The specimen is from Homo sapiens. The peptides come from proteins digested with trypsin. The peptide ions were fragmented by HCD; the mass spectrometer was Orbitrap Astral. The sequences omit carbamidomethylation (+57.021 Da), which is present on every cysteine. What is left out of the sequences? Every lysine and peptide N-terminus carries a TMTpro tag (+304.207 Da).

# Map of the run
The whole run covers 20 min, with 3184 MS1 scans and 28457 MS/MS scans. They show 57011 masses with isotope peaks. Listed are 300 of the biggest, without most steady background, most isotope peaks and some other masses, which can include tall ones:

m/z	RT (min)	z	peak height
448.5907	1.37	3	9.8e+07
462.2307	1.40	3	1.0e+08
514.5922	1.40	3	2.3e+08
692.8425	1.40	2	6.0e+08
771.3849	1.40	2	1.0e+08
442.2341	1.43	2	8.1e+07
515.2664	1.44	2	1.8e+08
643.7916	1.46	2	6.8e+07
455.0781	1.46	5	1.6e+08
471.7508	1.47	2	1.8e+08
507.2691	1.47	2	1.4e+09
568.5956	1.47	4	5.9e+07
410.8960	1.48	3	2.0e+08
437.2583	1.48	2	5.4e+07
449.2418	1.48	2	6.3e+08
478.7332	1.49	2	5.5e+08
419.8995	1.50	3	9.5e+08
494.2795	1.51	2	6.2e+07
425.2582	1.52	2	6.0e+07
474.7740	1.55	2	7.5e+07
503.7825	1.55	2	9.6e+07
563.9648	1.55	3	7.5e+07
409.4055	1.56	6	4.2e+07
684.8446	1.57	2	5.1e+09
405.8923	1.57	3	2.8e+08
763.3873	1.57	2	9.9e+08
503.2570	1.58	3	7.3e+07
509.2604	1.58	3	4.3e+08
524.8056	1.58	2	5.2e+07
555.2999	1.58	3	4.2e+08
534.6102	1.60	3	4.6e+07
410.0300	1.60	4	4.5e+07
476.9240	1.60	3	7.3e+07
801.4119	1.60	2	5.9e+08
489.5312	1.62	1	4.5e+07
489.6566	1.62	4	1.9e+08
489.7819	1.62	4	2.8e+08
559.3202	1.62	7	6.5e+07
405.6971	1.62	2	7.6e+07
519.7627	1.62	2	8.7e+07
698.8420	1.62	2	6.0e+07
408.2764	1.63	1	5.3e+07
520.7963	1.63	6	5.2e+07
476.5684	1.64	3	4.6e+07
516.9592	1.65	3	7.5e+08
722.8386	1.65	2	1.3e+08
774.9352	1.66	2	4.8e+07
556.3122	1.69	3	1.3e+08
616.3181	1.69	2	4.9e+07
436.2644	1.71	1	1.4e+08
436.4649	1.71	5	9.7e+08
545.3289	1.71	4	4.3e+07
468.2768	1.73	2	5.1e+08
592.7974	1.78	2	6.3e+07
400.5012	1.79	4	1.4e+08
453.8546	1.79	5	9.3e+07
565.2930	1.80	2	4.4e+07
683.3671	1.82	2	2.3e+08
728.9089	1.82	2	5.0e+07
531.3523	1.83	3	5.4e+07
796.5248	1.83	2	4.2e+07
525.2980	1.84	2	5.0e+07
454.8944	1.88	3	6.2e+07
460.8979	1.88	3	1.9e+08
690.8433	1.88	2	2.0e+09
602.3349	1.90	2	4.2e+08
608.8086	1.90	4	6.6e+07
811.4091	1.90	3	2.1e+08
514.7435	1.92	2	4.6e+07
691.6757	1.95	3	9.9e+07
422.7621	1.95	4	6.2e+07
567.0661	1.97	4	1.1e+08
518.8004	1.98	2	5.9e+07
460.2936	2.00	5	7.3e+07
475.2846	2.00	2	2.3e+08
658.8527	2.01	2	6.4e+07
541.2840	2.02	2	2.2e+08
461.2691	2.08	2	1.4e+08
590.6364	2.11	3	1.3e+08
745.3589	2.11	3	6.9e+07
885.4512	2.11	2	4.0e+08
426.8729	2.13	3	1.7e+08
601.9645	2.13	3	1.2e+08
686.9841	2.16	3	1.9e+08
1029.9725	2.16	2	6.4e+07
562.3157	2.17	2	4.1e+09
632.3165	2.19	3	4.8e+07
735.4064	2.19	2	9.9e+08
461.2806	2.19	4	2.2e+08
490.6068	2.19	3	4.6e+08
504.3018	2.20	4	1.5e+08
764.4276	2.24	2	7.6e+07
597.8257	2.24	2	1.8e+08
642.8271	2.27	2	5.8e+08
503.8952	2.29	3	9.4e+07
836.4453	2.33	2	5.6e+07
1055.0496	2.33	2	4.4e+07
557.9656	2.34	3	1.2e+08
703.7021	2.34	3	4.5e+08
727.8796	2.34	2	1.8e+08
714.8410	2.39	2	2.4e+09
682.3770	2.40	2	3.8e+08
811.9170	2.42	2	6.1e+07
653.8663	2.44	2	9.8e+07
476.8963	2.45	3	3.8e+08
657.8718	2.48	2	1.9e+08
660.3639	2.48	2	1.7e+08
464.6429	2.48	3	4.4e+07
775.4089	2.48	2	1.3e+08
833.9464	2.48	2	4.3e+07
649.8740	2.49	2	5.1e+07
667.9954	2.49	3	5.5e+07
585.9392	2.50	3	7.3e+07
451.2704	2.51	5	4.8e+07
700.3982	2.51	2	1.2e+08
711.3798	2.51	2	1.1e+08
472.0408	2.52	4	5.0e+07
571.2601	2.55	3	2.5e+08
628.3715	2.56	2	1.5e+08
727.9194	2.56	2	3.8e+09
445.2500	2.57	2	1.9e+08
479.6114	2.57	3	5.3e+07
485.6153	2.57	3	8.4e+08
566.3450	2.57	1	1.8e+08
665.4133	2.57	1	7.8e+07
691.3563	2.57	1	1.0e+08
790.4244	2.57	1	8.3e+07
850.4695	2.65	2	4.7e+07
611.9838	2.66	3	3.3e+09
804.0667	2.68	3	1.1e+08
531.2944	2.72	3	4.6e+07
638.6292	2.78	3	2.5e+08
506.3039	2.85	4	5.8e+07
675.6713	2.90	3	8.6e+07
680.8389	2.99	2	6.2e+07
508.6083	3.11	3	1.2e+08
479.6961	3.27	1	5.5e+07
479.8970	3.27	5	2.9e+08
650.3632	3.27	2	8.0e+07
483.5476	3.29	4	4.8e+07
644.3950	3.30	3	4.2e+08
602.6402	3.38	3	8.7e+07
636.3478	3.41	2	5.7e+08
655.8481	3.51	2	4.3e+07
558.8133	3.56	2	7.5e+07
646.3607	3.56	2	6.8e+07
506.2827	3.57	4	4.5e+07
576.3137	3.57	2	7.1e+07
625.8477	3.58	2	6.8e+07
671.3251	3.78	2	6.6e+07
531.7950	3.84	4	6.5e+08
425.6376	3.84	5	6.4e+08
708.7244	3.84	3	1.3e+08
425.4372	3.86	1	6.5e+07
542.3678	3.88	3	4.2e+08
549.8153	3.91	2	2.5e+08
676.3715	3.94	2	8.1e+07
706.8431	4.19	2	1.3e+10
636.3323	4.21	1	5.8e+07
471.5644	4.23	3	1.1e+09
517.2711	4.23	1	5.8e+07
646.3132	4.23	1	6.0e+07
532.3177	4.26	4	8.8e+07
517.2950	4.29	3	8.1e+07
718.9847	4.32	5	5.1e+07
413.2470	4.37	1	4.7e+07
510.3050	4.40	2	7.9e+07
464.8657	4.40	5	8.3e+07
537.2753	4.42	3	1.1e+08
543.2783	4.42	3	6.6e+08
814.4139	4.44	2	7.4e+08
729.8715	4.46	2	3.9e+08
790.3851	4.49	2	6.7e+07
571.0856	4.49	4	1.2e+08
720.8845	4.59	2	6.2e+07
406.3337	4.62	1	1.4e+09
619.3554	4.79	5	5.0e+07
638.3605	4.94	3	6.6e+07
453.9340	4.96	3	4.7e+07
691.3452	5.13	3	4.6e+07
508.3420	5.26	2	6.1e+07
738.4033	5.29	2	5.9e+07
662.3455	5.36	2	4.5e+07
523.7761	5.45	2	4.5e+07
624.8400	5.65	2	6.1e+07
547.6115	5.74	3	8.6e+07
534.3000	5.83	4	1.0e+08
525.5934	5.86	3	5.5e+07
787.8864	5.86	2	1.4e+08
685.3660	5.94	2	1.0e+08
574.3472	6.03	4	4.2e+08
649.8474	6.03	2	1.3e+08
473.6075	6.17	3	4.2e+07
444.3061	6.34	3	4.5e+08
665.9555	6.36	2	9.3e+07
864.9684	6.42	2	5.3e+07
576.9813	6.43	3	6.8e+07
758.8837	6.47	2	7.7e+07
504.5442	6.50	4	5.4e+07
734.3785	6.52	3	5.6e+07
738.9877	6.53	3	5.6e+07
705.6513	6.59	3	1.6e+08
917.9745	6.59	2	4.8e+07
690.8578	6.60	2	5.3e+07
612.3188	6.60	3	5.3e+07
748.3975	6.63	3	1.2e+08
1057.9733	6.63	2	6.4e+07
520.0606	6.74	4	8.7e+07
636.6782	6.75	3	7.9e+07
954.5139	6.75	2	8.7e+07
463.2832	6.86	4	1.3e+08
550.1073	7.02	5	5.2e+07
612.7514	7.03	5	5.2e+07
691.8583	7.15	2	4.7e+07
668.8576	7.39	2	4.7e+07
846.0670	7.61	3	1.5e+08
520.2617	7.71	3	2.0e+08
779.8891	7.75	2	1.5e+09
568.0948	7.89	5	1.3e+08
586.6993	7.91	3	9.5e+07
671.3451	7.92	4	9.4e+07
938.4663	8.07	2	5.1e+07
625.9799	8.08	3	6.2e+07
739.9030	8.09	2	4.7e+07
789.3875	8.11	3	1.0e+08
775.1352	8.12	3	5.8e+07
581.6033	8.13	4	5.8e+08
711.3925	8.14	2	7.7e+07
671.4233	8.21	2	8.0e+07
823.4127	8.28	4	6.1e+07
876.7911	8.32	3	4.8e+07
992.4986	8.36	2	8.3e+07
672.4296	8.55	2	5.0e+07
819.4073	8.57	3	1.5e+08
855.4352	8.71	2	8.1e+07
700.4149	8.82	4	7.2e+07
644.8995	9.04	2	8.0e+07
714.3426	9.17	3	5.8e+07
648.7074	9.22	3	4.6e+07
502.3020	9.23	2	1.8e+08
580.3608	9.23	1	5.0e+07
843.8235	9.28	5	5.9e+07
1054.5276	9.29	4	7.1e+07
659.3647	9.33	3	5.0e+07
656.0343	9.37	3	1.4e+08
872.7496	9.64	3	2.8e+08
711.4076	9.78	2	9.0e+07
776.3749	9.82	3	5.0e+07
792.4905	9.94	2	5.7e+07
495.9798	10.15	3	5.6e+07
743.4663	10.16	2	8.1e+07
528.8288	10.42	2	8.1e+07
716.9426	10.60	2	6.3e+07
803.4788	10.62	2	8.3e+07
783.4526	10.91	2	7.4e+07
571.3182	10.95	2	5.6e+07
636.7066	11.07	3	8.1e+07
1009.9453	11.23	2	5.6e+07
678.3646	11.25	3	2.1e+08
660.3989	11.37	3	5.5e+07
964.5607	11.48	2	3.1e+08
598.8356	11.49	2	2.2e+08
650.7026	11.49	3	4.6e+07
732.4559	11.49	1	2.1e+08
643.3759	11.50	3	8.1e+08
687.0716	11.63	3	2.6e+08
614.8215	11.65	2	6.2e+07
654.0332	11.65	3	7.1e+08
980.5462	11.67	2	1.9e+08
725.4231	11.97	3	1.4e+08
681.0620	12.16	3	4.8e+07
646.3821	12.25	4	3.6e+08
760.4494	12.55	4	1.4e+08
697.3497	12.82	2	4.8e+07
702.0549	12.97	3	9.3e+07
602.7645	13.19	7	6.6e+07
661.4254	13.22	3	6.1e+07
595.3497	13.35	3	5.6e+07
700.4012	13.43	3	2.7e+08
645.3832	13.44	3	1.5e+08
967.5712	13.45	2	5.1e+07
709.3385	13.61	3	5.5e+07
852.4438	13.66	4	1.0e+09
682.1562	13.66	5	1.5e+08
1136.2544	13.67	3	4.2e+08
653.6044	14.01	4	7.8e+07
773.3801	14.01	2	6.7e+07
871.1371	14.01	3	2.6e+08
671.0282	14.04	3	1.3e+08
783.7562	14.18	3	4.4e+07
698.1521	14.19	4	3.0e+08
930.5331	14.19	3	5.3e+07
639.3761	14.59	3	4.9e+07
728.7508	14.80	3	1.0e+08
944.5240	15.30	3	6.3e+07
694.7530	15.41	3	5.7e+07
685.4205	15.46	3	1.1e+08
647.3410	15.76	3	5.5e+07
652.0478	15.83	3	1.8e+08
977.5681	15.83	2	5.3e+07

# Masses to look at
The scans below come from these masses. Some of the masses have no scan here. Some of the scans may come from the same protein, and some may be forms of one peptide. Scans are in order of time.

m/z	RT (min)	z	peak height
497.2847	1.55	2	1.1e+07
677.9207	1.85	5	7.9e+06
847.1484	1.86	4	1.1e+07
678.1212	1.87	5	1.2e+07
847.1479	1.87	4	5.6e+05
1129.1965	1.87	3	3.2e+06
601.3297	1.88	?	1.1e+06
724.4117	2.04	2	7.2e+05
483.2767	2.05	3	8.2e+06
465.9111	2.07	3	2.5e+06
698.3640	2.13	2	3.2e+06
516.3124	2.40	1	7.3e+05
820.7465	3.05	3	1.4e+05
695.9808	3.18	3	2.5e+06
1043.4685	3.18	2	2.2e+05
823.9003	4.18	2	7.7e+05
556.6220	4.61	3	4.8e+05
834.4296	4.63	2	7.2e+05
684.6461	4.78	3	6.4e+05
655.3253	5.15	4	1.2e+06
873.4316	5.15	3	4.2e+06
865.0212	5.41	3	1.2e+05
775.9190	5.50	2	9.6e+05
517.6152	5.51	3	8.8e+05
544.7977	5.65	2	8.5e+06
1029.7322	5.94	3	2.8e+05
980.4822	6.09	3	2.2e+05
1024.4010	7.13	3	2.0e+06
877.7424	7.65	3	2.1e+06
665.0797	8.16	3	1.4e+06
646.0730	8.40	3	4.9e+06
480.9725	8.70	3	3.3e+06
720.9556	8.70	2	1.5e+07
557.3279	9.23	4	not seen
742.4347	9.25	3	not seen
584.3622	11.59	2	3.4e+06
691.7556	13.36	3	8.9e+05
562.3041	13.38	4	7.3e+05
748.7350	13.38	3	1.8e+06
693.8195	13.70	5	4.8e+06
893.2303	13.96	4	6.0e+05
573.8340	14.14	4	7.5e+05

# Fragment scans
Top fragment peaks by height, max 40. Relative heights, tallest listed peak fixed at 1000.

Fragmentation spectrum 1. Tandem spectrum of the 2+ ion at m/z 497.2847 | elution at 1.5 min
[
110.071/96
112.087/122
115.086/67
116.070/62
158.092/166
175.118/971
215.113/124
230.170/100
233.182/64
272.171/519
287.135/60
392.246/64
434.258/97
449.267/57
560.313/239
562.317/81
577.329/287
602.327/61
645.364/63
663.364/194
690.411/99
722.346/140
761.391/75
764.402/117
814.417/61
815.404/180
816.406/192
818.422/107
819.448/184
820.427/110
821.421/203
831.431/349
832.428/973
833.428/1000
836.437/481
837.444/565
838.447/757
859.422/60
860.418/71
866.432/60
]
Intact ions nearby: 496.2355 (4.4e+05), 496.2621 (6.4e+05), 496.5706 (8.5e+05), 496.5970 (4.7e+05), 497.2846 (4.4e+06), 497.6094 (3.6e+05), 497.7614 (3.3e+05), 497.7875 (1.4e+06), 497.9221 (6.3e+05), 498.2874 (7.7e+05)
Peak annotations: 175.12 is y1+ | 560.31 is y6+ | 663.36 is b4+ | 819.45 is b6+ | 158.09 is y1-NH3+ | 215.11 is y2-NH3+ | 112.09 is R-NH3 immonium | 434.26 is b1+ | 562.32 is b3+
Best hit: EAGTVGR 0.90
From: Ketosamine-3-kinase (FN3KRP, Q9HA64)

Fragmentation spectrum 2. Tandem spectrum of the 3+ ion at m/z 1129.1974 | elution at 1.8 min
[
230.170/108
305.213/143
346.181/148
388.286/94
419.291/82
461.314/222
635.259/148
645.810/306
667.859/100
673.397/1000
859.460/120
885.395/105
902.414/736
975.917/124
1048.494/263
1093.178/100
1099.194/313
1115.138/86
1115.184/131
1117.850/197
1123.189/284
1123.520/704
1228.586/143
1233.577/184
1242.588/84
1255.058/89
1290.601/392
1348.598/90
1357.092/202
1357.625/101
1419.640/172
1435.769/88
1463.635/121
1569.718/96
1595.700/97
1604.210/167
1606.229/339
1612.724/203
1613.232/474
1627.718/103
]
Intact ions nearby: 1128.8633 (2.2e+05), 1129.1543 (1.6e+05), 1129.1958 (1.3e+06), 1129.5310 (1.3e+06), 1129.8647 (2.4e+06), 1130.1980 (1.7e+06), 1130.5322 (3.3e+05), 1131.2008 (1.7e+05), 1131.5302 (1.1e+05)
Peak annotations: 673.40 is b3+ | 902.41 is y8+ | 1123.52 is prec-NH3+++ | 1290.60 is b9+ | 1606.23 is b23++ | 645.81 is b9++ | 1123.19 is prec-H2O+++ | 1048.49 is y15++ | 461.31 is b1+ | 1357.09 is y21++ | 1233.58 is b16-H2O++ | 1419.64 is b10+ | 635.26 is y5+ | 346.18 is y3+ | 305.21 is whole tag | 975.92 is b14++ | 859.46 is b5+ | 885.40 is y8-NH3+ | 667.86 is y9++ | 1348.60 is y21-NH3++ | 1255.06 is y19-H2O++ | 1435.77 is y10+ | 1242.59 is b16++
Best hit: RPDGEGCVDENECQTKPGICENGR 0.90
From: Fibrillin-1 (FBN1, P35555)

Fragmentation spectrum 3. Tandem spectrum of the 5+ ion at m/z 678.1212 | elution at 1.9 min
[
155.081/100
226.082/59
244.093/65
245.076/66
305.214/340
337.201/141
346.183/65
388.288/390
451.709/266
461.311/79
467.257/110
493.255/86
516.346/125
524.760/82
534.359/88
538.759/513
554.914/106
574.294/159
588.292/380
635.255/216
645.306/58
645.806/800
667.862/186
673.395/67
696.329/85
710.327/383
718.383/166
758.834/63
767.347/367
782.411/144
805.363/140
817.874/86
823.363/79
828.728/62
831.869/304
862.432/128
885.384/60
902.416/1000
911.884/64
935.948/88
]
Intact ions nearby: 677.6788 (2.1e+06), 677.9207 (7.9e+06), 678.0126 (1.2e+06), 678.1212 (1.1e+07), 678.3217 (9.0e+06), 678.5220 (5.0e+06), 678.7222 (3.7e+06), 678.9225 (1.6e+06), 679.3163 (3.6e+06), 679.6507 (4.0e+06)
Peak annotations: 902.42 is y8+ | 645.81 is b9++ | 538.76 is b7++ | 710.33 is b10++ | 588.29 is b8++ | 767.35 is b11++ | 305.21 is whole tag | 831.87 is b12++ | 451.71 is y8++ | 635.26 is y5+ | 667.86 is y9++ | 718.38 is y10++ | 782.41 is y11++ | 337.20 is b3++ | 805.36 is y7+ | 862.43 is y12++ | 516.35 is internal TK-H2O | 155.08 is internal PG | 534.36 is internal TK | 461.31 is b1+ | 823.36 is b12-NH3++ | 673.40 is b3+ | 245.08 is internal DE | 346.18 is y3+ | 244.09 is internal EN | 911.88 is b13++ | 758.83 is b11-NH3++ | 828.73 is b16+++ | 885.38 is y8-NH3+ | 226.08 is internal EN-H2O
Best hit: RPDGEGCVDENECQTKPGICENGR isolated at M+1 0.99
From: Fibrillin-1 (FBN1, P35555)

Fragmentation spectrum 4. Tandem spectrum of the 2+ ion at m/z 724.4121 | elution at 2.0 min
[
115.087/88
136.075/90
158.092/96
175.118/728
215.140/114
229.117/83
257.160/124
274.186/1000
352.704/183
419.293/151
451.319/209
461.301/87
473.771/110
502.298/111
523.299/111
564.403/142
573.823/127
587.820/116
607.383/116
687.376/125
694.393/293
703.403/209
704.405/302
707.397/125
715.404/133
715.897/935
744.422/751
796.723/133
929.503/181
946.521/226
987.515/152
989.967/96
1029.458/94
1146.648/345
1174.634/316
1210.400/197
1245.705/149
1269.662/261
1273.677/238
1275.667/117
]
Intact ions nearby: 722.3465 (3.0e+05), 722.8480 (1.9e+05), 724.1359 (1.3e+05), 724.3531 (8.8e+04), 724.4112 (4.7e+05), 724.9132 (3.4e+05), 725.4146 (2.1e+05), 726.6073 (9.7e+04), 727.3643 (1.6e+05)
Peak annotations: 274.19 is y2+ | 715.90 is prec-NH3++ | 744.42 is y6+ | 175.12 is y1+ | 1174.63 is b7+ | 704.41 is b3+ | 946.52 is b5+ | 929.50 is b5-NH3+ | 987.52 is y8+ | 715.40 is prec-H2O++ | 687.38 is b3-NH3+ | 257.16 is y2-NH3+ | 587.82 is b7++ | 523.30 is b6++ | 502.30 is y4+ | 473.77 is b5++ | 158.09 is y1-NH3+ | 229.12 is internal DL
Best hit: RQDLEVEVR 0.99
From: Extended synaptotagmin-2 (ESYT2, A0FGR8)

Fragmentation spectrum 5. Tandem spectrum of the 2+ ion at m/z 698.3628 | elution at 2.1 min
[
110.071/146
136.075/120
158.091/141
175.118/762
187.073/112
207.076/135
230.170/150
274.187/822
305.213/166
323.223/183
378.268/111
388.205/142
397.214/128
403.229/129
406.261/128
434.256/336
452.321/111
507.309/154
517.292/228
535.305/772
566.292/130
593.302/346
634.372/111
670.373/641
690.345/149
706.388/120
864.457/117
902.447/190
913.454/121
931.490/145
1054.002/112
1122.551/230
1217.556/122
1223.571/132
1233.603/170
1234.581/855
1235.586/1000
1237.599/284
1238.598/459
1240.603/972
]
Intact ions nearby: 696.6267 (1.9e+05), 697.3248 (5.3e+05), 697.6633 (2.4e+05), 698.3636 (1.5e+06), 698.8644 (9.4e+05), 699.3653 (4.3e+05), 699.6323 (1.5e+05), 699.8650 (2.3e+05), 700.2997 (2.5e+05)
Peak annotations: 274.19 is y2+ | 175.12 is y1+ | 593.30 is b2+ | 1122.55 is b7+ | 305.21 is whole tag | 690.35 is y6+ | 931.49 is y8+ | 158.09 is y1-NH3+ | 403.23 is y3+ | 706.39 is b3+ | 864.46 is b5+
Best hit: CQLSAEEVR 0.99
From: Phospholipid transfer protein C2CD2L (C2CD2L, O14523)

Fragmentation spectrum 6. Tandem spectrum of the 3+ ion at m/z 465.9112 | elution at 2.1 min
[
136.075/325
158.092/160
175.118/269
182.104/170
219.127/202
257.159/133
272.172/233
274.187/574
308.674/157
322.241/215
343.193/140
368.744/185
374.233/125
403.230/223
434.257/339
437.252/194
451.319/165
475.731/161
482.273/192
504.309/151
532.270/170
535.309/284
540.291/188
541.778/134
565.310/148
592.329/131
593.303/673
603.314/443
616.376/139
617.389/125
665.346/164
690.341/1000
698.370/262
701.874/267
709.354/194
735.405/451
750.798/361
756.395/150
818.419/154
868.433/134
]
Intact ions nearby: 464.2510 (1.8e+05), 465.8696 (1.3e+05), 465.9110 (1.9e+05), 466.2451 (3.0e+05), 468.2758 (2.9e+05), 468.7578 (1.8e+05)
Same neutral mass as scan 5, in a different charge state and at about the same time. Shared peaks include scan 5's b2+, y1+, y2+, y3+ and y6+.
Peak annotations: 690.34 is y6+ | 593.30 is b2+ | 274.19 is y2+ | 603.31 is y5+ | 175.12 is y1+ | 403.23 is y3+ | 437.25 is a1+ | 532.27 is y4+ | 158.09 is y1-NH3+ | 565.31 is a2+ | 257.16 is y2-NH3+
Best hit: CQLSAEEVR 0.99
From: Phospholipid transfer protein C2CD2L (C2CD2L, O14523)

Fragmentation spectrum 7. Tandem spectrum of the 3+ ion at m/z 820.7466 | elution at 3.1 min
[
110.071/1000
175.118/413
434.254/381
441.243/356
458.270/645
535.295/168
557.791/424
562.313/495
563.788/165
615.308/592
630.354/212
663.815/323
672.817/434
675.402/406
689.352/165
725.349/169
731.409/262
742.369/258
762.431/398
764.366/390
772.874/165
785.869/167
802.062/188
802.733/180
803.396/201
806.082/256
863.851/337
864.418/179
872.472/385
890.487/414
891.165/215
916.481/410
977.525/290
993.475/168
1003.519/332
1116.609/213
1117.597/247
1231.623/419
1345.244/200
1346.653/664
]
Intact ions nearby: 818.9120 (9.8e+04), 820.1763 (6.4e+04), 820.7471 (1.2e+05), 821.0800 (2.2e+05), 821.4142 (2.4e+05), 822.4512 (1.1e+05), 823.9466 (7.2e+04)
Peak annotations: 110.07 is H immonium | 1346.65 is y13+ | 458.27 is y4+ | 615.31 is b9++ | 562.31 is b3+ | 672.82 is b10++ | 557.79 is b8++ | 1231.62 is y12+ | 890.49 is b6+ | 175.12 is y1+ | 916.48 is y9+ | 675.40 is b4+ | 762.43 is b5+ | 764.37 is b12-NH3++ | 872.47 is b6-H2O+ | 434.25 is b1+ | 441.24 is y4-NH3+ | 1003.52 is y10+ | 663.82 is b10-H2O++ | 977.53 is b7+ | 731.41 is y7+ | 742.37 is y14++ | 1116.61 is y11+ | 630.35 is y6+ | 993.48 is b17-NH3++ | 785.87 is y15++ | 772.87 is b12++
Best hit: EAGLSQSHDDLSNATATPSVR 0.99
From: Phospholipid transfer protein C2CD2L (C2CD2L, O14523)

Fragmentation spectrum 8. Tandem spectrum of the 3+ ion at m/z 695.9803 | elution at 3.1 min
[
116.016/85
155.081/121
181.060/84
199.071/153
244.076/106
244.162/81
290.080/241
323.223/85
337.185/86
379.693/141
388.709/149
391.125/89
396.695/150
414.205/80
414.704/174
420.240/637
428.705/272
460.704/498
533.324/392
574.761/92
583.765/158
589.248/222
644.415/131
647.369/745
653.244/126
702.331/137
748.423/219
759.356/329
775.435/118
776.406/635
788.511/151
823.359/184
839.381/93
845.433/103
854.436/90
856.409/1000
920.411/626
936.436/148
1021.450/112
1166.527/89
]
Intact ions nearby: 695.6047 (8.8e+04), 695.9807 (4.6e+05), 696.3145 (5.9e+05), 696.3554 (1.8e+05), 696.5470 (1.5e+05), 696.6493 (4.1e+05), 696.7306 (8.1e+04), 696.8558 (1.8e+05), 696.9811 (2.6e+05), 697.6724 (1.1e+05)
Peak annotations: 856.41 is y8-CH4SO+ | 647.37 is b3+ | 420.24 is b1+ | 776.41 is b4+ | 920.41 is y8+ | 460.70 is y8++ | 533.32 is b2+ | 759.36 is y7-CH4SO+ | 428.71 is y8-CH4SO++ | 290.08 is internal EC | 589.25 is y5-CH4SO+ | 823.36 is y7+ | 936.44 is b5+ | 702.33 is y6-CH4SO+ | 653.24 is y5+ | 155.08 is internal PG | 1021.45 is y9+ | 391.13 is internal CET | 1166.53 is b7+
Best hit: DINECETPGICM(ox)NGR 0.99
From: Fibrillin-1 (FBN1, P35555)

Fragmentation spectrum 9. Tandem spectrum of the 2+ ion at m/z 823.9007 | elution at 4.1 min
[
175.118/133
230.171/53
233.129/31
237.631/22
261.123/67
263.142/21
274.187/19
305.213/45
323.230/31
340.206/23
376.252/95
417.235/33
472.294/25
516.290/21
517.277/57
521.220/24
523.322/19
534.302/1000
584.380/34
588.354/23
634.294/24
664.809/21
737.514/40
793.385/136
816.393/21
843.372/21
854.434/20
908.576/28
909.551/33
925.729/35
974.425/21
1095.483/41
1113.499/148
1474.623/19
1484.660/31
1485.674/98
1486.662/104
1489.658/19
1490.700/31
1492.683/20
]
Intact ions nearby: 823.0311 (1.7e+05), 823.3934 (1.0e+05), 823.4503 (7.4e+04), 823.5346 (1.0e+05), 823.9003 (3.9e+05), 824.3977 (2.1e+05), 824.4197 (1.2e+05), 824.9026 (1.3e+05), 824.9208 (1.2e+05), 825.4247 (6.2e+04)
Peak annotations: 534.30 is y4+ | 1113.50 is b8+ | 793.39 is y7+ | 175.12 is y1+ | 376.25 is b1+ | 261.12 is internal PY | 517.28 is y4-NH3+ | 305.21 is whole tag | 1095.48 is b8-H2O+ | 233.13 is internal PY-CO | 516.29 is y4-H2O+ | 854.43 is b5+ | 523.32 is b2+ | 274.19 is y2+
Best hit: AFSEDGSDPYVR 0.99
From: Extended synaptotagmin-2 (ESYT2, A0FGR8)

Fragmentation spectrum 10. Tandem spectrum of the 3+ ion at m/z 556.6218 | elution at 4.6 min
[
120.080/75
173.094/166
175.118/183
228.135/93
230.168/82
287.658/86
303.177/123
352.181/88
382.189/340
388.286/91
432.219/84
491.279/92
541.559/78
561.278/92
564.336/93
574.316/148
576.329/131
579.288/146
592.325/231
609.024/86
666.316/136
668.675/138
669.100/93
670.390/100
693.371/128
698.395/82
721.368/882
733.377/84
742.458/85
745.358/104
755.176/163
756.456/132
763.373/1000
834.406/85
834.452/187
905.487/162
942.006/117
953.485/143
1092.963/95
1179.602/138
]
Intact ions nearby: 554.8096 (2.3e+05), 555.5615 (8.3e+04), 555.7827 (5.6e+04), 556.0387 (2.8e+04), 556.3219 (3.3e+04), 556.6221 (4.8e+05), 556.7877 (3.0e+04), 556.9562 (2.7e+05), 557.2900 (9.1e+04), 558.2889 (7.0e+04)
Peak annotations: 763.37 is y6+ | 721.37 is b4+ | 382.19 is y6++ | 592.33 is b3+ | 834.45 is b5+ | 175.12 is y1+ | 905.49 is b6+ | 574.32 is b3-H2O+ | 579.29 is y4+ | 666.32 is y5+ | 693.37 is a4+ | 303.18 is y2+ | 745.36 is y6-H2O+ | 564.34 is a3+ | 561.28 is y4-H2O+ | 491.28 is b2+ | 834.41 is y7+ | 432.22 is y3+ | 120.08 is F immonium
Best hit: GETELAPSFEQR 0.99
From: Capping protein, Arp2/3 and myosin-I linker protein 2 (CARMIL2, Q6F5E8)

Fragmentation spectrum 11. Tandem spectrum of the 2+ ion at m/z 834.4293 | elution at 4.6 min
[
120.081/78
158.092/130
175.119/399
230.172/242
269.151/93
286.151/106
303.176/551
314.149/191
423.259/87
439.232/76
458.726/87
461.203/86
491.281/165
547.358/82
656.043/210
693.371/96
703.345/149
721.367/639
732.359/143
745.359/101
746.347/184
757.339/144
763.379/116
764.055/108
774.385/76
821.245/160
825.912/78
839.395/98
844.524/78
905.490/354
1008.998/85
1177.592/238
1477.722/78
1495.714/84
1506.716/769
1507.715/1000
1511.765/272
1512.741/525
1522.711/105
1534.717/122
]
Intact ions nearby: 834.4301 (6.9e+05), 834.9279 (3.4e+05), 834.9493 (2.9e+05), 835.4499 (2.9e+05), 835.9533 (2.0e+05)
Same neutral mass as scan 10, in a different charge state and at about the same time. The peaks in common include scan 10's b2+, b4+, b6+, y1+, y2+ and y6+.
Peak annotations: 721.37 is b4+ | 303.18 is y2+ | 175.12 is y1+ | 905.49 is b6+ | 1177.59 is y10+ | 746.35 is y6-NH3+ | 491.28 is b2+ | 703.35 is b4-H2O+ | 158.09 is y1-NH3+ | 763.38 is y6+ | 286.15 is y2-NH3+ | 745.36 is y6-H2O+ | 693.37 is a4+ | 461.20 is internal PSFE | 825.91 is prec-NH3++ | 120.08 is F immonium
Best hit: GETELAPSFEQR 0.90
From: Capping protein, Arp2/3 and myosin-I linker protein 2 (CARMIL2, Q6F5E8)

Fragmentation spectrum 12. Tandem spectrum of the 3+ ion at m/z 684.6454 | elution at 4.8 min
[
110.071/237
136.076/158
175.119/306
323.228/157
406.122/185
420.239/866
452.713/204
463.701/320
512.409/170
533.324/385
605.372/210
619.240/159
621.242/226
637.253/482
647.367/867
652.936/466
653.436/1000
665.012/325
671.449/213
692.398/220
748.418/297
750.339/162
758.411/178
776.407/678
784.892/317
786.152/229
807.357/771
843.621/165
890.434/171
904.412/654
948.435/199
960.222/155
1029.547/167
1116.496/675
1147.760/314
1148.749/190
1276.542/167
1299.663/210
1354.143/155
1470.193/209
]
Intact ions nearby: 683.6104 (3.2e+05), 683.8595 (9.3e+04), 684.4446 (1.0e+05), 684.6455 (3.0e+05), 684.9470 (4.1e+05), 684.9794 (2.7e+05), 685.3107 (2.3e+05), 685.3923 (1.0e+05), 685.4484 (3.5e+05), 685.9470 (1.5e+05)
Against scan 8, the neutral mass is about 34.00 Da lighter. Shared peaks include that scan's b1+, b2+, b3+ and b4+.
Peak annotations: 647.37 is b3+ | 420.24 is b1+ | 807.36 is y7+ | 776.41 is b4+ | 1116.50 is y10+ | 904.41 is y8+ | 637.25 is y5+ | 533.32 is b2+ | 175.12 is y1+ | 748.42 is a4+ | 452.71 is y8++ | 406.12 is internal CMN | 750.34 is y6+
Best hit: DINECET(-h2o)PGICMNGR 0.70 or DINECE(-h2o)TPGICMNGR 0.20
From: Fibrillin-1 (FBN1, P35555)

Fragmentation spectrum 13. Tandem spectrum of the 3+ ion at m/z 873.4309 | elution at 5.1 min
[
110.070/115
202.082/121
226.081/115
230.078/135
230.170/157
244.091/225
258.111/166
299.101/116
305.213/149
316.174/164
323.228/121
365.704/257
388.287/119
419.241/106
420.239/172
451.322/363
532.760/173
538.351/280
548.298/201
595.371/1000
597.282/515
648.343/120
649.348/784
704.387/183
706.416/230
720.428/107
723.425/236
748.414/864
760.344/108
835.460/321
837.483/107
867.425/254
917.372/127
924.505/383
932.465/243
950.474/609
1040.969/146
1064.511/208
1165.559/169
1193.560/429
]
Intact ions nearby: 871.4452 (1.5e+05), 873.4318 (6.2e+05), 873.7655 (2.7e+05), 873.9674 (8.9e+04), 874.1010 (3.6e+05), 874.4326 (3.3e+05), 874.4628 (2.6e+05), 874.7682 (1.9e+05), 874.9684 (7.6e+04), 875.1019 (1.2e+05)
Peak annotations: 595.37 is y3+ | 748.41 is b4+ | 649.35 is b3+ | 950.47 is b6+ | 1193.56 is b8+ | 924.51 is y6+ | 451.32 is y1+ | 835.46 is b5+ | 538.35 is y2+ | 867.43 is prec-H2O+++ | 932.47 is b6-H2O+ | 723.43 is y4+ | 706.42 is y4-NH3+ | 244.09 is internal NE | 1064.51 is b7+ | 548.30 is b2+ | 420.24 is b1+ | 1165.56 is a8+ | 258.11 is internal QE | 305.21 is whole tag | 230.08 is internal DN | 202.08 is internal SN | 226.08 is internal NE-H2O | 837.48 is y5+ | 419.24 is y5++
Best hit: DQTVSDNELQEMSNQGSK 0.99
From: Clusterin (CLU, P10909)

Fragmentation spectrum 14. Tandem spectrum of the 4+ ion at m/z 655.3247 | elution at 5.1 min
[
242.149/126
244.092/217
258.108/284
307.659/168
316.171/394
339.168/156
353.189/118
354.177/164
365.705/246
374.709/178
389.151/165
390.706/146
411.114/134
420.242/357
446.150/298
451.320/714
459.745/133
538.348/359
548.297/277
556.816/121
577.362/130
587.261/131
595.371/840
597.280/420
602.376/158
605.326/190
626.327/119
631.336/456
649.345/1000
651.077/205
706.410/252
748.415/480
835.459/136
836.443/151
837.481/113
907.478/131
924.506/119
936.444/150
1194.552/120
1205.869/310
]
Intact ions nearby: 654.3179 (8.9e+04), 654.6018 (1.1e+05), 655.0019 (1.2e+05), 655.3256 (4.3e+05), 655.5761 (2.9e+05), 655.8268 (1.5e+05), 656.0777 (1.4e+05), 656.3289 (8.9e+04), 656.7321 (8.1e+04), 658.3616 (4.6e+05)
The same neutral mass as scan 13, in a different charge state and at about the same time. Recurring here: scan 13's b3+, b4+, b5+, y1+, y2+, y3+, y5+ and y6+.
Peak annotations: 649.35 is b3+ | 595.37 is y3+ | 451.32 is y1+ | 748.42 is b4+ | 631.34 is b3-H2O+ | 538.35 is y2+ | 420.24 is b1+ | 446.15 is internal SDNE | 258.11 is internal QE | 548.30 is b2+ | 706.41 is y4-NH3+ | 244.09 is internal NE | 651.08 is prec-NH3++++ | 389.15 is internal QEM | 835.46 is b5+ | 907.48 is y6-NH3+ | 577.36 is y3-H2O+ | 242.15 is internal LQ | 924.51 is y6+ | 837.48 is y5+
Best hit: DQTVSDNELQEMSNQGSK 0.99
From: Clusterin (CLU, P10909)

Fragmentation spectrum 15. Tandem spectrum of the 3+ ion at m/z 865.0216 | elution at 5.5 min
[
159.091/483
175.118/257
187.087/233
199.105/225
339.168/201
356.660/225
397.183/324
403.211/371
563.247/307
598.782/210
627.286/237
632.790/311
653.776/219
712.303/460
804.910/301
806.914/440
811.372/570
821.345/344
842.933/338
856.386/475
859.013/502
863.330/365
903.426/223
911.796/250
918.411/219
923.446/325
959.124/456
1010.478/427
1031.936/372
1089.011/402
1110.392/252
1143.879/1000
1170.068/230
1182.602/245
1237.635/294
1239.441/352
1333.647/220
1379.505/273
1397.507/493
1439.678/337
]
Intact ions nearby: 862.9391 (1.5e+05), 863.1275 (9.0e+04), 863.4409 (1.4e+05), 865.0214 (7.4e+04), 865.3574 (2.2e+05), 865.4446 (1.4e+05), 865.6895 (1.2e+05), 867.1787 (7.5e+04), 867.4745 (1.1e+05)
Peak annotations: 811.37 is b4+ | 859.01 is prec-H2O+++ | 1397.51 is y11+ | 159.09 is W immonium | 712.30 is b3+ | 1010.48 is b7+ | 403.21 is y3+ | 863.33 is y14++ | 1239.44 is y9+ | 563.25 is y4+ | 1379.51 is y11-H2O+ | 175.12 is y1+ | 1110.39 is y8+
Best hit: CCSVGAAWGTEECEECPMR 0.99
From: Fibrillin-1 (FBN1, P35555)

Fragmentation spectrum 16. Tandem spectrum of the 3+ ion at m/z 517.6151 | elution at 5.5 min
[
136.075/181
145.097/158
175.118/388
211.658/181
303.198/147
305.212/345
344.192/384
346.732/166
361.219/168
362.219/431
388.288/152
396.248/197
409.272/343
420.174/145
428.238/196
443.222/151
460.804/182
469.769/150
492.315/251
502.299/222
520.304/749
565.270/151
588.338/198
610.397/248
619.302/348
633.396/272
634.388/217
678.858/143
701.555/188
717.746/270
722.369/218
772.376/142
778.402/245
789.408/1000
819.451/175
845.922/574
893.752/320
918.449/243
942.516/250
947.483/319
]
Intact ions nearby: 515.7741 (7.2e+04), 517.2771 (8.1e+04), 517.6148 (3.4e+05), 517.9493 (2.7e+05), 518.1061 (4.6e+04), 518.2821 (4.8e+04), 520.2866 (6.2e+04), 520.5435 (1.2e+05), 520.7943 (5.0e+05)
Peak annotations: 789.41 is y7+ | 520.30 is b2+ | 175.12 is y1+ | 344.19 is y3-NH3+ | 619.30 is y5+ | 305.21 is whole tag | 918.45 is y8+ | 819.45 is b5+ | 361.22 is y3+ | 772.38 is y7-NH3+
Best hit: SQLEGLEESVR 0.99
From: Plexin-B2 (PLXNB2, O15031)

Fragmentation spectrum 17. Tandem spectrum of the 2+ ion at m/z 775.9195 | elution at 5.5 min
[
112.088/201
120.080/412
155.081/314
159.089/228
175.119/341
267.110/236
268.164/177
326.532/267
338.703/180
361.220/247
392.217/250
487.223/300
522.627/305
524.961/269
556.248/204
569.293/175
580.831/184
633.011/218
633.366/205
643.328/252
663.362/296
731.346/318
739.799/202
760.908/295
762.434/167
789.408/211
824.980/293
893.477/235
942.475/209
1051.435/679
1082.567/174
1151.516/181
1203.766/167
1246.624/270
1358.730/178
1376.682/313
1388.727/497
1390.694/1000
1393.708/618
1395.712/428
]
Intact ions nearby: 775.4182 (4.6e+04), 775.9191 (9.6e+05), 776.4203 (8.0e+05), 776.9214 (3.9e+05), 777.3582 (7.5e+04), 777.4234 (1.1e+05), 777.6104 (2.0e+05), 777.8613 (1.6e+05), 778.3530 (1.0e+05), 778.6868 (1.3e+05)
Same neutral mass as scan 16, at another charge and at about the same time. The peaks in common include scan 16's y1+, y3+ and y7+.
Peak annotations: 175.12 is y1+ | 361.22 is y3+ | 789.41 is y7+ | 112.09 is R-NH3 immonium | 1358.73 is b10-H2O+ | 762.43 is b4+
Best hit: SQLEGLEESVR 0.90
From: Plexin-B2 (PLXNB2, O15031)

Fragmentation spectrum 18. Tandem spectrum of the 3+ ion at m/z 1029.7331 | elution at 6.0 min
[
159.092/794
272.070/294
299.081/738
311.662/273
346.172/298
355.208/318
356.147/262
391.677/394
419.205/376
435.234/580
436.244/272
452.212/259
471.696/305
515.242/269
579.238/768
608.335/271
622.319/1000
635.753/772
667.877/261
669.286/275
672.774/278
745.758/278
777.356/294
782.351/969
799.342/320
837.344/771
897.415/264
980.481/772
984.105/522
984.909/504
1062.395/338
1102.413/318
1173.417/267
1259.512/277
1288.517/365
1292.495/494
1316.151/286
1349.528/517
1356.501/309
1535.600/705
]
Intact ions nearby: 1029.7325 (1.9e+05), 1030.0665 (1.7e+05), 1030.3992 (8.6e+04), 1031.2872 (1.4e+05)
Peak annotations: 622.32 is b3+ | 782.35 is b4+ | 159.09 is W immonium | 579.24 is y4+ | 1535.60 is y12-CH4SO+ | 1292.50 is y10-CH4SO+ | 419.21 is y3+ | 1288.52 is b8+ | 1062.40 is y8-CH4SO+ | 1102.41 is b6+ | 355.21 is y3-CH4SO+ | 515.24 is y4-CH4SO+
Best hit: MDACCCSVGAAWGTEECEECPM(ox)R isolated at M+1 0.75 or MDACCCSVGAAWGTEECEECP(ox)MR isolated at M+1 0.10
From: Fibrillin-1 (FBN1, P35555)

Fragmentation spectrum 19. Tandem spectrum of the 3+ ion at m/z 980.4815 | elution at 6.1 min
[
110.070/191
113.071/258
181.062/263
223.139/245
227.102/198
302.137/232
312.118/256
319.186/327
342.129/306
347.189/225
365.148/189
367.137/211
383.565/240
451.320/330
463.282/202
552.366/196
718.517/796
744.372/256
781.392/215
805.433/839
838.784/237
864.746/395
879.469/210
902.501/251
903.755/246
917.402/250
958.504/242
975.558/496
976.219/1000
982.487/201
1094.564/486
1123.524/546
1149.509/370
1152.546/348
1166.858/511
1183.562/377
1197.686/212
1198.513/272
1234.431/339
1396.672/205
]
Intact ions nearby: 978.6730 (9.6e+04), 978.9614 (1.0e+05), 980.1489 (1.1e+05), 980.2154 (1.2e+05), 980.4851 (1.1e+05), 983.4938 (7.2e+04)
Peak annotations: 451.32 is y1+ | 902.50 is y5+ | 958.50 is b6-H2O+ | 879.47 is b5+ | 110.07 is H immonium
Best hit: CTVDVPEDLREACAN(deam)ENAHK isolated at M+2 0.50
From: RNA-binding protein FXR1 (FXR1, P51114), if the peptide is right

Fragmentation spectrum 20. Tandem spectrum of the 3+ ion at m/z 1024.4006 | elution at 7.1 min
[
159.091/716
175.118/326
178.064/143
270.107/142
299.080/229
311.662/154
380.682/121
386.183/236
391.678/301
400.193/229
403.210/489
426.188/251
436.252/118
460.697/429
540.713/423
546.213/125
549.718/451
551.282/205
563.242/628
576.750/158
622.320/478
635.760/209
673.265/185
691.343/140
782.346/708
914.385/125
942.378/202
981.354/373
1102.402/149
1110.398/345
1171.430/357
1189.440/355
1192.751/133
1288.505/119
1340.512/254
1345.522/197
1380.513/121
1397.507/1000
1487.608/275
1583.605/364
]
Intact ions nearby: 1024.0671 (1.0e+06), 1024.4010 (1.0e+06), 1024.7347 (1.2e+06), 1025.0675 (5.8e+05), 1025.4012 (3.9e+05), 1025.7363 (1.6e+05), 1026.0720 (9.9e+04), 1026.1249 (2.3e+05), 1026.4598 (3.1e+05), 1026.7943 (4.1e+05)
Peak annotations: 1397.51 is y11+ | 159.09 is W immonium | 782.35 is b4+ | 563.24 is y4+ | 403.21 is y3+ | 622.32 is b3+ | 981.35 is y7+ | 1583.61 is y12+ | 1171.43 is b7-H2O+ | 1189.44 is b7+ | 1110.40 is y8+ | 175.12 is y1+ | 1487.61 is b11+ | 386.18 is y3-NH3+ | 551.28 is b2+ | 942.38 is b5+ | 1345.52 is b9+ | 1102.40 is b6+ | 914.39 is a5+ | 546.21 is y4-NH3+ | 1288.51 is b8+ | 436.25 is b1+
Best hit: MDACCCSVGAAWGTEECEECPMR isolated at M+1 0.99
From: Fibrillin-1 (FBN1, P35555)

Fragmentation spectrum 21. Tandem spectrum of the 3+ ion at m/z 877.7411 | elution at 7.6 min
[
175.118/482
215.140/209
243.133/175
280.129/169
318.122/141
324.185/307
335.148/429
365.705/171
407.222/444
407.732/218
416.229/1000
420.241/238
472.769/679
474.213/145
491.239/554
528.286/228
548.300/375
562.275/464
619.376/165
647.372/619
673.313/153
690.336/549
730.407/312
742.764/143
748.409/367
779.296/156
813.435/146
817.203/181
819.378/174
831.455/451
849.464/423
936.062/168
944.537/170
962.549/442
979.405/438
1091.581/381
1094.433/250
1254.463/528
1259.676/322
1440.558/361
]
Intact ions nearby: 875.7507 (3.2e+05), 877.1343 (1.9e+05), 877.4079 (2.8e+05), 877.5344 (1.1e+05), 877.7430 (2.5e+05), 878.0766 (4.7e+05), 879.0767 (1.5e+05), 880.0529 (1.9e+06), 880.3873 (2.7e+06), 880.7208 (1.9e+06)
Peak annotations: 647.37 is b3+ | 491.24 is y4+ | 690.34 is y7+ | 1254.46 is y11+ | 175.12 is y1+ | 562.28 is y5+ | 831.46 is b5-H2O+ | 962.55 is b6+ | 979.41 is y9+ | 335.15 is y2+ | 849.46 is b5+ | 1091.58 is b7+ | 548.30 is b2+ | 748.41 is b4+ | 1440.56 is y13+ | 1259.68 is b9-H2O+ | 730.41 is b4-H2O+ | 1094.43 is y10+ | 420.24 is b1+ | 215.14 is internal TL | 243.13 is internal LE | 819.38 is y8+ | 944.54 is b6-H2O+ | 619.38 is a3+ | 673.31 is y7-NH3+ | 474.21 is y4-NH3+ | 318.12 is y2-NH3+
Best hit: DQVTTLEVSVCDCEGAAGVCR isolated at M+1 0.99
From: Cadherin-1 (CDH1, P12830)

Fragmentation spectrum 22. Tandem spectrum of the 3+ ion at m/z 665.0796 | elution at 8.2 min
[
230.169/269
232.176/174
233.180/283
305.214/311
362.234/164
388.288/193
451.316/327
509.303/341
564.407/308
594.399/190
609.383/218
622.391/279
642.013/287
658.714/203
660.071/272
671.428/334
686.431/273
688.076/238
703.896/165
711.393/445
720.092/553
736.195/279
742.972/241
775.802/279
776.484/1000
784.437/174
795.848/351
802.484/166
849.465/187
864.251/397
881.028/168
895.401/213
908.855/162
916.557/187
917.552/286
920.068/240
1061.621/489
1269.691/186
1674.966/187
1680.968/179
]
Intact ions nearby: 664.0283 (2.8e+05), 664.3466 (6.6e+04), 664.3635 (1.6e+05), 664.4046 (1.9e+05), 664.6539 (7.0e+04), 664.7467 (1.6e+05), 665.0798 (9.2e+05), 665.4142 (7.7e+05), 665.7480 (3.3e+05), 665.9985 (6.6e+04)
Peak annotations: 776.48 is y4+ | 509.30 is b2+ | 451.32 is y1+ | 305.21 is whole tag | 564.41 is y2+ | 622.39 is b3+ | 686.43 is y6++ | 742.97 is y7++ | 609.38 is b5++ | 594.40 is a3+ | 362.23 is b1+
Best hit: GFIYKPDLK 0.99
From: Fibrillin-1 (FBN1, P35555)

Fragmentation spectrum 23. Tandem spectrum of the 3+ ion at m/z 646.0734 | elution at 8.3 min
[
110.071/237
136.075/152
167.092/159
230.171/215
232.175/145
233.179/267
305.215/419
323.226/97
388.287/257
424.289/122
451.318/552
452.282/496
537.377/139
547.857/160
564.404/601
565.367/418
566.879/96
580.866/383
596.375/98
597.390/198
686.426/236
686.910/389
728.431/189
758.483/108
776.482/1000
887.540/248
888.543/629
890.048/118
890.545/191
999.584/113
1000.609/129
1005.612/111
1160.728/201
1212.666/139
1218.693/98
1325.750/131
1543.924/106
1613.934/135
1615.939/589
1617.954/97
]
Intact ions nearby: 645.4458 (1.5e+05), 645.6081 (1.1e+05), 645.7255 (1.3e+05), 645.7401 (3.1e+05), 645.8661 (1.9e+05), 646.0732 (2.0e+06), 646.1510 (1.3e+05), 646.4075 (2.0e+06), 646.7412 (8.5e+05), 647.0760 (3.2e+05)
Relative to scan 22, this peptide measures about 57.02 Da lighter. The peaks in common include scan 22's y1+, y2+, y4+ and y6++. Shifted by that mass, divided by the ion's charge: that scan's b2+ to 452.28 (b1+ here), b3+ to 565.37 (b2+ here), b5++ to 580.87 (b4++ here).
Peak annotations: 776.48 is y4+ | 564.40 is y2+ | 451.32 is y1+ | 452.28 is b1+ | 305.22 is whole tag | 565.37 is b2+ | 686.91 is b6++ | 580.87 is b4++ | 686.43 is y6++ | 1160.73 is b4+ | 728.43 is b3+ | 136.08 is Y immonium | 537.38 is a2+ | 424.29 is a1+ | 596.38 is y5-NH3++
Best hit: FIYKPDLK 0.99
From: Fibrillin-1 (FBN1, P35555)

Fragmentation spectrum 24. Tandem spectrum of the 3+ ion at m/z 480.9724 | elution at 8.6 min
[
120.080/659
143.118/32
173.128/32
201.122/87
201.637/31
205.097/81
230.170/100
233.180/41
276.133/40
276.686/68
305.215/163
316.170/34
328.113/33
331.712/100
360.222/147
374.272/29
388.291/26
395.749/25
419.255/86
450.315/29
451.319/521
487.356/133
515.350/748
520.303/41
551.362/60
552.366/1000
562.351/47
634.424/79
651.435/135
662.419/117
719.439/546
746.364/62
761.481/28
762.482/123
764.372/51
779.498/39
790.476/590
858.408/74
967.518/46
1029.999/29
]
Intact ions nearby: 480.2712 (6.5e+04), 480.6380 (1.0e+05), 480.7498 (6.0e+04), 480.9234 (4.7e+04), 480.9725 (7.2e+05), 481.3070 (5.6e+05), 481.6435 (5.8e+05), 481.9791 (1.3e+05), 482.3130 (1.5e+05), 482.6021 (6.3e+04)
Peak annotations: 552.37 is y2+ | 515.35 is b2+ | 120.08 is F immonium | 790.48 is b5+ | 719.44 is b4+ | 451.32 is y1+ | 305.22 is whole tag | 651.44 is y3+ | 487.36 is a2+ | 762.48 is a5+ | 662.42 is b3+ | 201.12 is internal VT | 205.10 is internal FG | 634.42 is a3+ | 276.69 is y2++ | 276.13 is internal FGA | 779.50 is y5+ | 173.13 is internal VT-CO | 374.27 is a1+ | 761.48 is y5-H2O+
Best hit: PLFGAVTK 0.99
From: Fibrillin-1 (FBN1, P35555)

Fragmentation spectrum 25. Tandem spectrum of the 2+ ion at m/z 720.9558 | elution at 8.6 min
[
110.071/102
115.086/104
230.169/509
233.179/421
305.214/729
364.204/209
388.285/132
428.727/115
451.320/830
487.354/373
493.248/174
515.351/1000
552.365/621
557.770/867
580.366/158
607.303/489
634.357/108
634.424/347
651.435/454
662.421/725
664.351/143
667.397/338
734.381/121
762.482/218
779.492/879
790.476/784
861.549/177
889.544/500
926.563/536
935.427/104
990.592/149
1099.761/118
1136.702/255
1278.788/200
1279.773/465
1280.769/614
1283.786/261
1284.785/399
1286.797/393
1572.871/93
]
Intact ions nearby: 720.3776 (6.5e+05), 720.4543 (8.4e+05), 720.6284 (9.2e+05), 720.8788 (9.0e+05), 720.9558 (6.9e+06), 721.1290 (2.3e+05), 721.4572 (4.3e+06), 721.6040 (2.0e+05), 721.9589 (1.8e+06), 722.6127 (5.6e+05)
Same neutral mass as scan 24, at another charge and at about the same time. Shared peaks include that scan's b2+, b3+, b5+, y1+, y2+, y3+ and y5+.
Peak annotations: 515.35 is b2+ | 779.49 is y5+ | 451.32 is y1+ | 790.48 is b5+ | 305.21 is whole tag | 662.42 is b3+ | 552.37 is y2+ | 926.56 is y6+ | 889.54 is b6+ | 651.44 is y3+ | 487.35 is a2+ | 634.42 is a3+ | 762.48 is a5+ | 861.55 is a6+ | 990.59 is b7+
Best hit: PLFGAVTK 0.98
From: Fibrillin-1 (FBN1, P35555)

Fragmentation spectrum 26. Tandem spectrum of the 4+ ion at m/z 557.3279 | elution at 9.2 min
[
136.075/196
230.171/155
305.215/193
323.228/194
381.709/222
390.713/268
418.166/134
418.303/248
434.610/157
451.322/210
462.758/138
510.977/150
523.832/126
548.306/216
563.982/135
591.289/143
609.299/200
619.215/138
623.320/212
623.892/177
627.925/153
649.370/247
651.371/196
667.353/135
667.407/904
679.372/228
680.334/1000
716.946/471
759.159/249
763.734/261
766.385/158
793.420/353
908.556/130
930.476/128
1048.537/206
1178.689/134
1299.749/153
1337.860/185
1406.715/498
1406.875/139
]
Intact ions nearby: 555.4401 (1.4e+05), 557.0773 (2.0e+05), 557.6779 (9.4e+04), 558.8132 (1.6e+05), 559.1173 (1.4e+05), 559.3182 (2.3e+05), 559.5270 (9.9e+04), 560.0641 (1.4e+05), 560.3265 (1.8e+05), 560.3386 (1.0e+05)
Peak annotations: 680.33 is b4+ | 667.41 is y10++ | 716.95 is y11++ | 793.42 is b5+ | 1048.54 is b8-H2O+ | 609.30 is b3+ | 305.22 is whole tag | 623.89 is y9++ | 591.29 is b3-H2O+ | 523.83 is y7++
Best hit: CGSALVSSLATGLKPR isolated at M+1 0.90
From: CWF19-like protein 1 (CWF19L1, Q69YN2)

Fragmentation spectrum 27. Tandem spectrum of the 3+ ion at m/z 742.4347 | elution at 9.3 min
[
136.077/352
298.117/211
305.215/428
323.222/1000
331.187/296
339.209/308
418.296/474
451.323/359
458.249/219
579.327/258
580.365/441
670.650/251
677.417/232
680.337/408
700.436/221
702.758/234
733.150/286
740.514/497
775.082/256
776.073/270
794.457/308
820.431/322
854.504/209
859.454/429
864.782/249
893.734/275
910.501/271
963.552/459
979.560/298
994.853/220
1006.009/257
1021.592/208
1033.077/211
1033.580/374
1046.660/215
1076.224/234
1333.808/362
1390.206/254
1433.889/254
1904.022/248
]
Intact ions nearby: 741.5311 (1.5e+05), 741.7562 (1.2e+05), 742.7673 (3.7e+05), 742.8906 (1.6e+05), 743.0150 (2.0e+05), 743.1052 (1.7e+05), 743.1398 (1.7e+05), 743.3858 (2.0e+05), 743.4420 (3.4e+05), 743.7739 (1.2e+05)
Peak annotations: 305.22 is whole tag | 680.34 is b4+ | 1333.81 is y10+ | 1046.66 is y7+
Best hit: CGSALVSSLATGLKPR 0.60
From: CWF19-like protein 1 (CWF19L1, Q69YN2), if the peptide is right

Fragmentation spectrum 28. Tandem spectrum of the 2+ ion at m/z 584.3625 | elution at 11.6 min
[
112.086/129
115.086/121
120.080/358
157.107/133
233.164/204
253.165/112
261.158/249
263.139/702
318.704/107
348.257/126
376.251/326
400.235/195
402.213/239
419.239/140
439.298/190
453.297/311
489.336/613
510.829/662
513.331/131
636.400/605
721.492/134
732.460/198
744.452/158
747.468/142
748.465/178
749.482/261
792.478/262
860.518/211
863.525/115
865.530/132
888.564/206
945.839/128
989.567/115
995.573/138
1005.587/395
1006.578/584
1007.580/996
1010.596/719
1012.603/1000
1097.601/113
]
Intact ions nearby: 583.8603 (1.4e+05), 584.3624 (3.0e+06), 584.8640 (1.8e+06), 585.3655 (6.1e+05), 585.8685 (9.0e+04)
Peak annotations: 263.14 is y2+ | 489.34 is b2+ | 636.40 is b3+ | 120.08 is F immonium | 376.25 is b1+ | 453.30 is b5++ | 792.48 is y6+ | 749.48 is b4+ | 402.21 is y3-NH3+ | 888.56 is b5-NH3+ | 419.24 is y3+ | 721.49 is a4+ | 112.09 is R-NH3 immonium | 348.26 is a1+
Best hit: ALFIRPF 0.95
From: ATP-binding cassette sub-family F member 2 (ABCF2, Q9UG63)

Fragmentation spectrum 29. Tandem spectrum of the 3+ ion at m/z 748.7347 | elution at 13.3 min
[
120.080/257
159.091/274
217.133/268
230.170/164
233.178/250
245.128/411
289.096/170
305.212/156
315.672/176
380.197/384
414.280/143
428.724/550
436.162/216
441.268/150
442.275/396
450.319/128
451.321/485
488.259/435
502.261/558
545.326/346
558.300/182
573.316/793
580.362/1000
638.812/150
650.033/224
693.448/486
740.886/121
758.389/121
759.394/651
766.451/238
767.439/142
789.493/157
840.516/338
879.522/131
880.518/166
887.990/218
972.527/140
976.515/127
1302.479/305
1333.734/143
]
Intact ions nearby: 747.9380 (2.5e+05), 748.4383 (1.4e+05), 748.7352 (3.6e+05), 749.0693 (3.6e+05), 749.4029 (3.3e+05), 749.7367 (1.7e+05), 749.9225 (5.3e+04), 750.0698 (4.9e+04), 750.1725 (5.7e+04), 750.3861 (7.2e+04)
Peak annotations: 580.36 is y2+ | 573.32 is b2+ | 759.39 is b3+ | 502.26 is b5++ | 428.72 is b4++ | 693.45 is y3+ | 451.32 is y1+ | 245.13 is internal PF | 442.28 is b1+ | 380.20 is b3++ | 545.33 is a2+ | 840.52 is y4+ | 159.09 is W immonium | 217.13 is internal PF-CO | 120.08 is F immonium | 436.16 is internal CQF | 289.10 is internal CQ | 305.21 is whole tag | 638.81 is b7++ | 414.28 is a1+
Best hit: HMWPFICQFIEK 0.99
From: Extended synaptotagmin-2 (ESYT2, A0FGR8)

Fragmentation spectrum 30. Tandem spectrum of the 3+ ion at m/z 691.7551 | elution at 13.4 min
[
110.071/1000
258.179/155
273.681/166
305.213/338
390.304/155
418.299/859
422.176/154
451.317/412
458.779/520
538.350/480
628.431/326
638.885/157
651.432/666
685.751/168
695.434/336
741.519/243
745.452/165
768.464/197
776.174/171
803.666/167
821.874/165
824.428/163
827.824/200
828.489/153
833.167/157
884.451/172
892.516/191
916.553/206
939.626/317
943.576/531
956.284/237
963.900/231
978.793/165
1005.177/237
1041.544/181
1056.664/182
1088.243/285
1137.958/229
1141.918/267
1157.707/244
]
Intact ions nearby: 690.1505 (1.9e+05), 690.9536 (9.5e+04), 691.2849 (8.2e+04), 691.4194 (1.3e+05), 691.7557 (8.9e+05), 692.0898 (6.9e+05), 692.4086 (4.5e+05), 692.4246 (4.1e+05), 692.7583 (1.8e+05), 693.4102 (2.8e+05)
Peak annotations: 110.07 is H immonium | 418.30 is b1+ | 651.43 is y3+ | 943.58 is b6+ | 458.78 is y5++ | 538.35 is y2+ | 451.32 is y1+ | 305.21 is whole tag | 628.43 is b3+ | 1157.71 is b8+ | 741.52 is b4+ | 916.55 is y5+ | 768.46 is b11++ | 1056.66 is b7+ | 685.75 is prec-H2O+++ | 638.89 is b9-H2O++ | 390.30 is a1+ | 828.49 is y12++
Best hit: IPLLSDLTHQISK 0.99
From: Peroxiredoxin-4 (PRDX4, Q13162)

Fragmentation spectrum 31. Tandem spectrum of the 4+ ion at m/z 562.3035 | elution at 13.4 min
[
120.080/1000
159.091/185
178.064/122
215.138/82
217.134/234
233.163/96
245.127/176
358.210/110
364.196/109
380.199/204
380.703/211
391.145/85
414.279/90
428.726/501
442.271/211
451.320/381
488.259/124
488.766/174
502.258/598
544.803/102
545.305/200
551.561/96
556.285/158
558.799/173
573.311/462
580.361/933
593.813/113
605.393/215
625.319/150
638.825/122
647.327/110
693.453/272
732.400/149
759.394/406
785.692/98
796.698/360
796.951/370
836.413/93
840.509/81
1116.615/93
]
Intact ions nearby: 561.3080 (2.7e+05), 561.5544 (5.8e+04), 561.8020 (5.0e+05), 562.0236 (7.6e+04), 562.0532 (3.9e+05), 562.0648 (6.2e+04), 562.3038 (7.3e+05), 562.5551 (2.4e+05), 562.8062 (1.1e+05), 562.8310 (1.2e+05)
Peak annotations: 120.08 is F immonium | 580.36 is y2+ | 502.26 is b5++ | 428.73 is b4++ | 573.31 is b2+ | 759.39 is b3+ | 451.32 is y1+ | 693.45 is y3+ | 217.13 is internal PF-CO | 380.70 is b3++ isotope | 442.27 is b1+ | 380.20 is b3++ | 159.09 is W immonium | 245.13 is internal PF | 558.80 is b6++ | 556.29 is y6-NH3++ | 638.83 is b7++ | 358.21 is internal PFI | 1116.62 is b6+ | 414.28 is a1+ | 840.51 is y4+
Best hit: HMWPFICQFIEK isolated at M+2 0.99
From: Extended synaptotagmin-2 (ESYT2, A0FGR8)

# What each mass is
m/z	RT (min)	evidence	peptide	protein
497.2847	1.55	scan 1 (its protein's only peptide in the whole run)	EAGTVGR	FN3KRP (rests on one peptide)
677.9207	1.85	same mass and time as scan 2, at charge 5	RPDGEGCVDENECQTKPGICENGR	FBN1
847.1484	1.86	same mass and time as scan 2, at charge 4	RPDGEGCVDENECQTKPGICENGR	FBN1
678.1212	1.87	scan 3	RPDGEGCVDENECQTKPGICENGR isolated at M+1	FBN1
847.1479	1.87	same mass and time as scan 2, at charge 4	RPDGEGCVDENECQTKPGICENGR	FBN1
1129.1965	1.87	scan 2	RPDGEGCVDENECQTKPGICENGR	FBN1
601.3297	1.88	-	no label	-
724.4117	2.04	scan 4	RQDLEVEVR	ESYT2
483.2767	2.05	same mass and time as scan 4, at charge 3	RQDLEVEVR	ESYT2
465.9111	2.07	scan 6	CQLSAEEVR	C2CD2L
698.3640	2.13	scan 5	CQLSAEEVR	C2CD2L
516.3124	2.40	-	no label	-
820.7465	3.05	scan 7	EAGLSQSHDDLSNATATPSVR	C2CD2L
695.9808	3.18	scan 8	DINECETPGICM(ox)NGR	FBN1
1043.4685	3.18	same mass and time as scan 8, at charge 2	DINECETPGICM(ox)NGR	FBN1
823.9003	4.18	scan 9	AFSEDGSDPYVR	ESYT2
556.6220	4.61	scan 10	GETELAPSFEQR	CARMIL2
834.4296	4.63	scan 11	GETELAPSFEQR	CARMIL2
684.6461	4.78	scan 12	DINECET(-h2o)PGICMNGR (site uncertain)	FBN1
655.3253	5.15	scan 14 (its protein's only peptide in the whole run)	DQTVSDNELQEMSNQGSK	CLU (rests on one peptide)
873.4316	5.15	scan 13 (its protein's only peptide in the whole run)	DQTVSDNELQEMSNQGSK	CLU (rests on one peptide)
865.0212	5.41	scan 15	CCSVGAAWGTEECEECPMR	FBN1
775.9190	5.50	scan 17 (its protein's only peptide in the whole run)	SQLEGLEESVR	PLXNB2 (rests on one peptide)
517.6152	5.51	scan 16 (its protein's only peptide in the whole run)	SQLEGLEESVR	PLXNB2 (rests on one peptide)
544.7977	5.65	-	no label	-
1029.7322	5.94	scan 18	MDACCCSVGAAWGTEECEECPM(ox)R isolated at M+1 (site uncertain)	FBN1
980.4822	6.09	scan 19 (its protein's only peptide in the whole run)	CTVDVPEDLREACAN(deam)ENAHK isolated at M+2 (uncertain)	FXR1, if the peptide is right (rests on one peptide)
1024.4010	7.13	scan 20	MDACCCSVGAAWGTEECEECPMR isolated at M+1	FBN1
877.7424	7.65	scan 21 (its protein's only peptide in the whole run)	DQVTTLEVSVCDCEGAAGVCR isolated at M+1	CDH1 (rests on one peptide)
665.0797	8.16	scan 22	GFIYKPDLK	FBN1
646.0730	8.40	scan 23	FIYKPDLK	FBN1
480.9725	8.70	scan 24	PLFGAVTK	FBN1
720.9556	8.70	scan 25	PLFGAVTK	FBN1
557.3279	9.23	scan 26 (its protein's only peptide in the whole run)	CGSALVSSLATGLKPR isolated at M+1	CWF19L1 (rests on one peptide)
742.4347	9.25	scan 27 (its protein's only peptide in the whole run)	CGSALVSSLATGLKPR (uncertain)	CWF19L1, if the peptide is right (rests on one peptide)
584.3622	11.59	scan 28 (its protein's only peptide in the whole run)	ALFIRPF	ABCF2 (rests on one peptide)
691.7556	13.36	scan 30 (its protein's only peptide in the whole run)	IPLLSDLTHQISK	PRDX4 (rests on one peptide)
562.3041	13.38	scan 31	HMWPFICQFIEK isolated at M+2	ESYT2
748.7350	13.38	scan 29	HMWPFICQFIEK	ESYT2
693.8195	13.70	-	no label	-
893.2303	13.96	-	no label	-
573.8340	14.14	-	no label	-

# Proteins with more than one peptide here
- Scans 2, 3, 8, 12, 15, 18, 20, 22, 23, 24 and 25: 7 peptides of Fibrillin-1 (FBN1, P35555). These scans cover residues 613-627, 673-680, 795-803, 977-999 and 2283-2306 of its 2871 residues.
- Scans 4, 9, 29 and 31: 3 peptides of Extended synaptotagmin-2 (ESYT2, A0FGR8). These scans cover residues 204-215, 597-605 and 815-826 of its 921 residues.
- Scans 5, 6 and 7: 2 peptides of Phospholipid transfer protein C2CD2L (C2CD2L, O14523). These scans cover residues 154-162 and 656-676 of its 706 residues.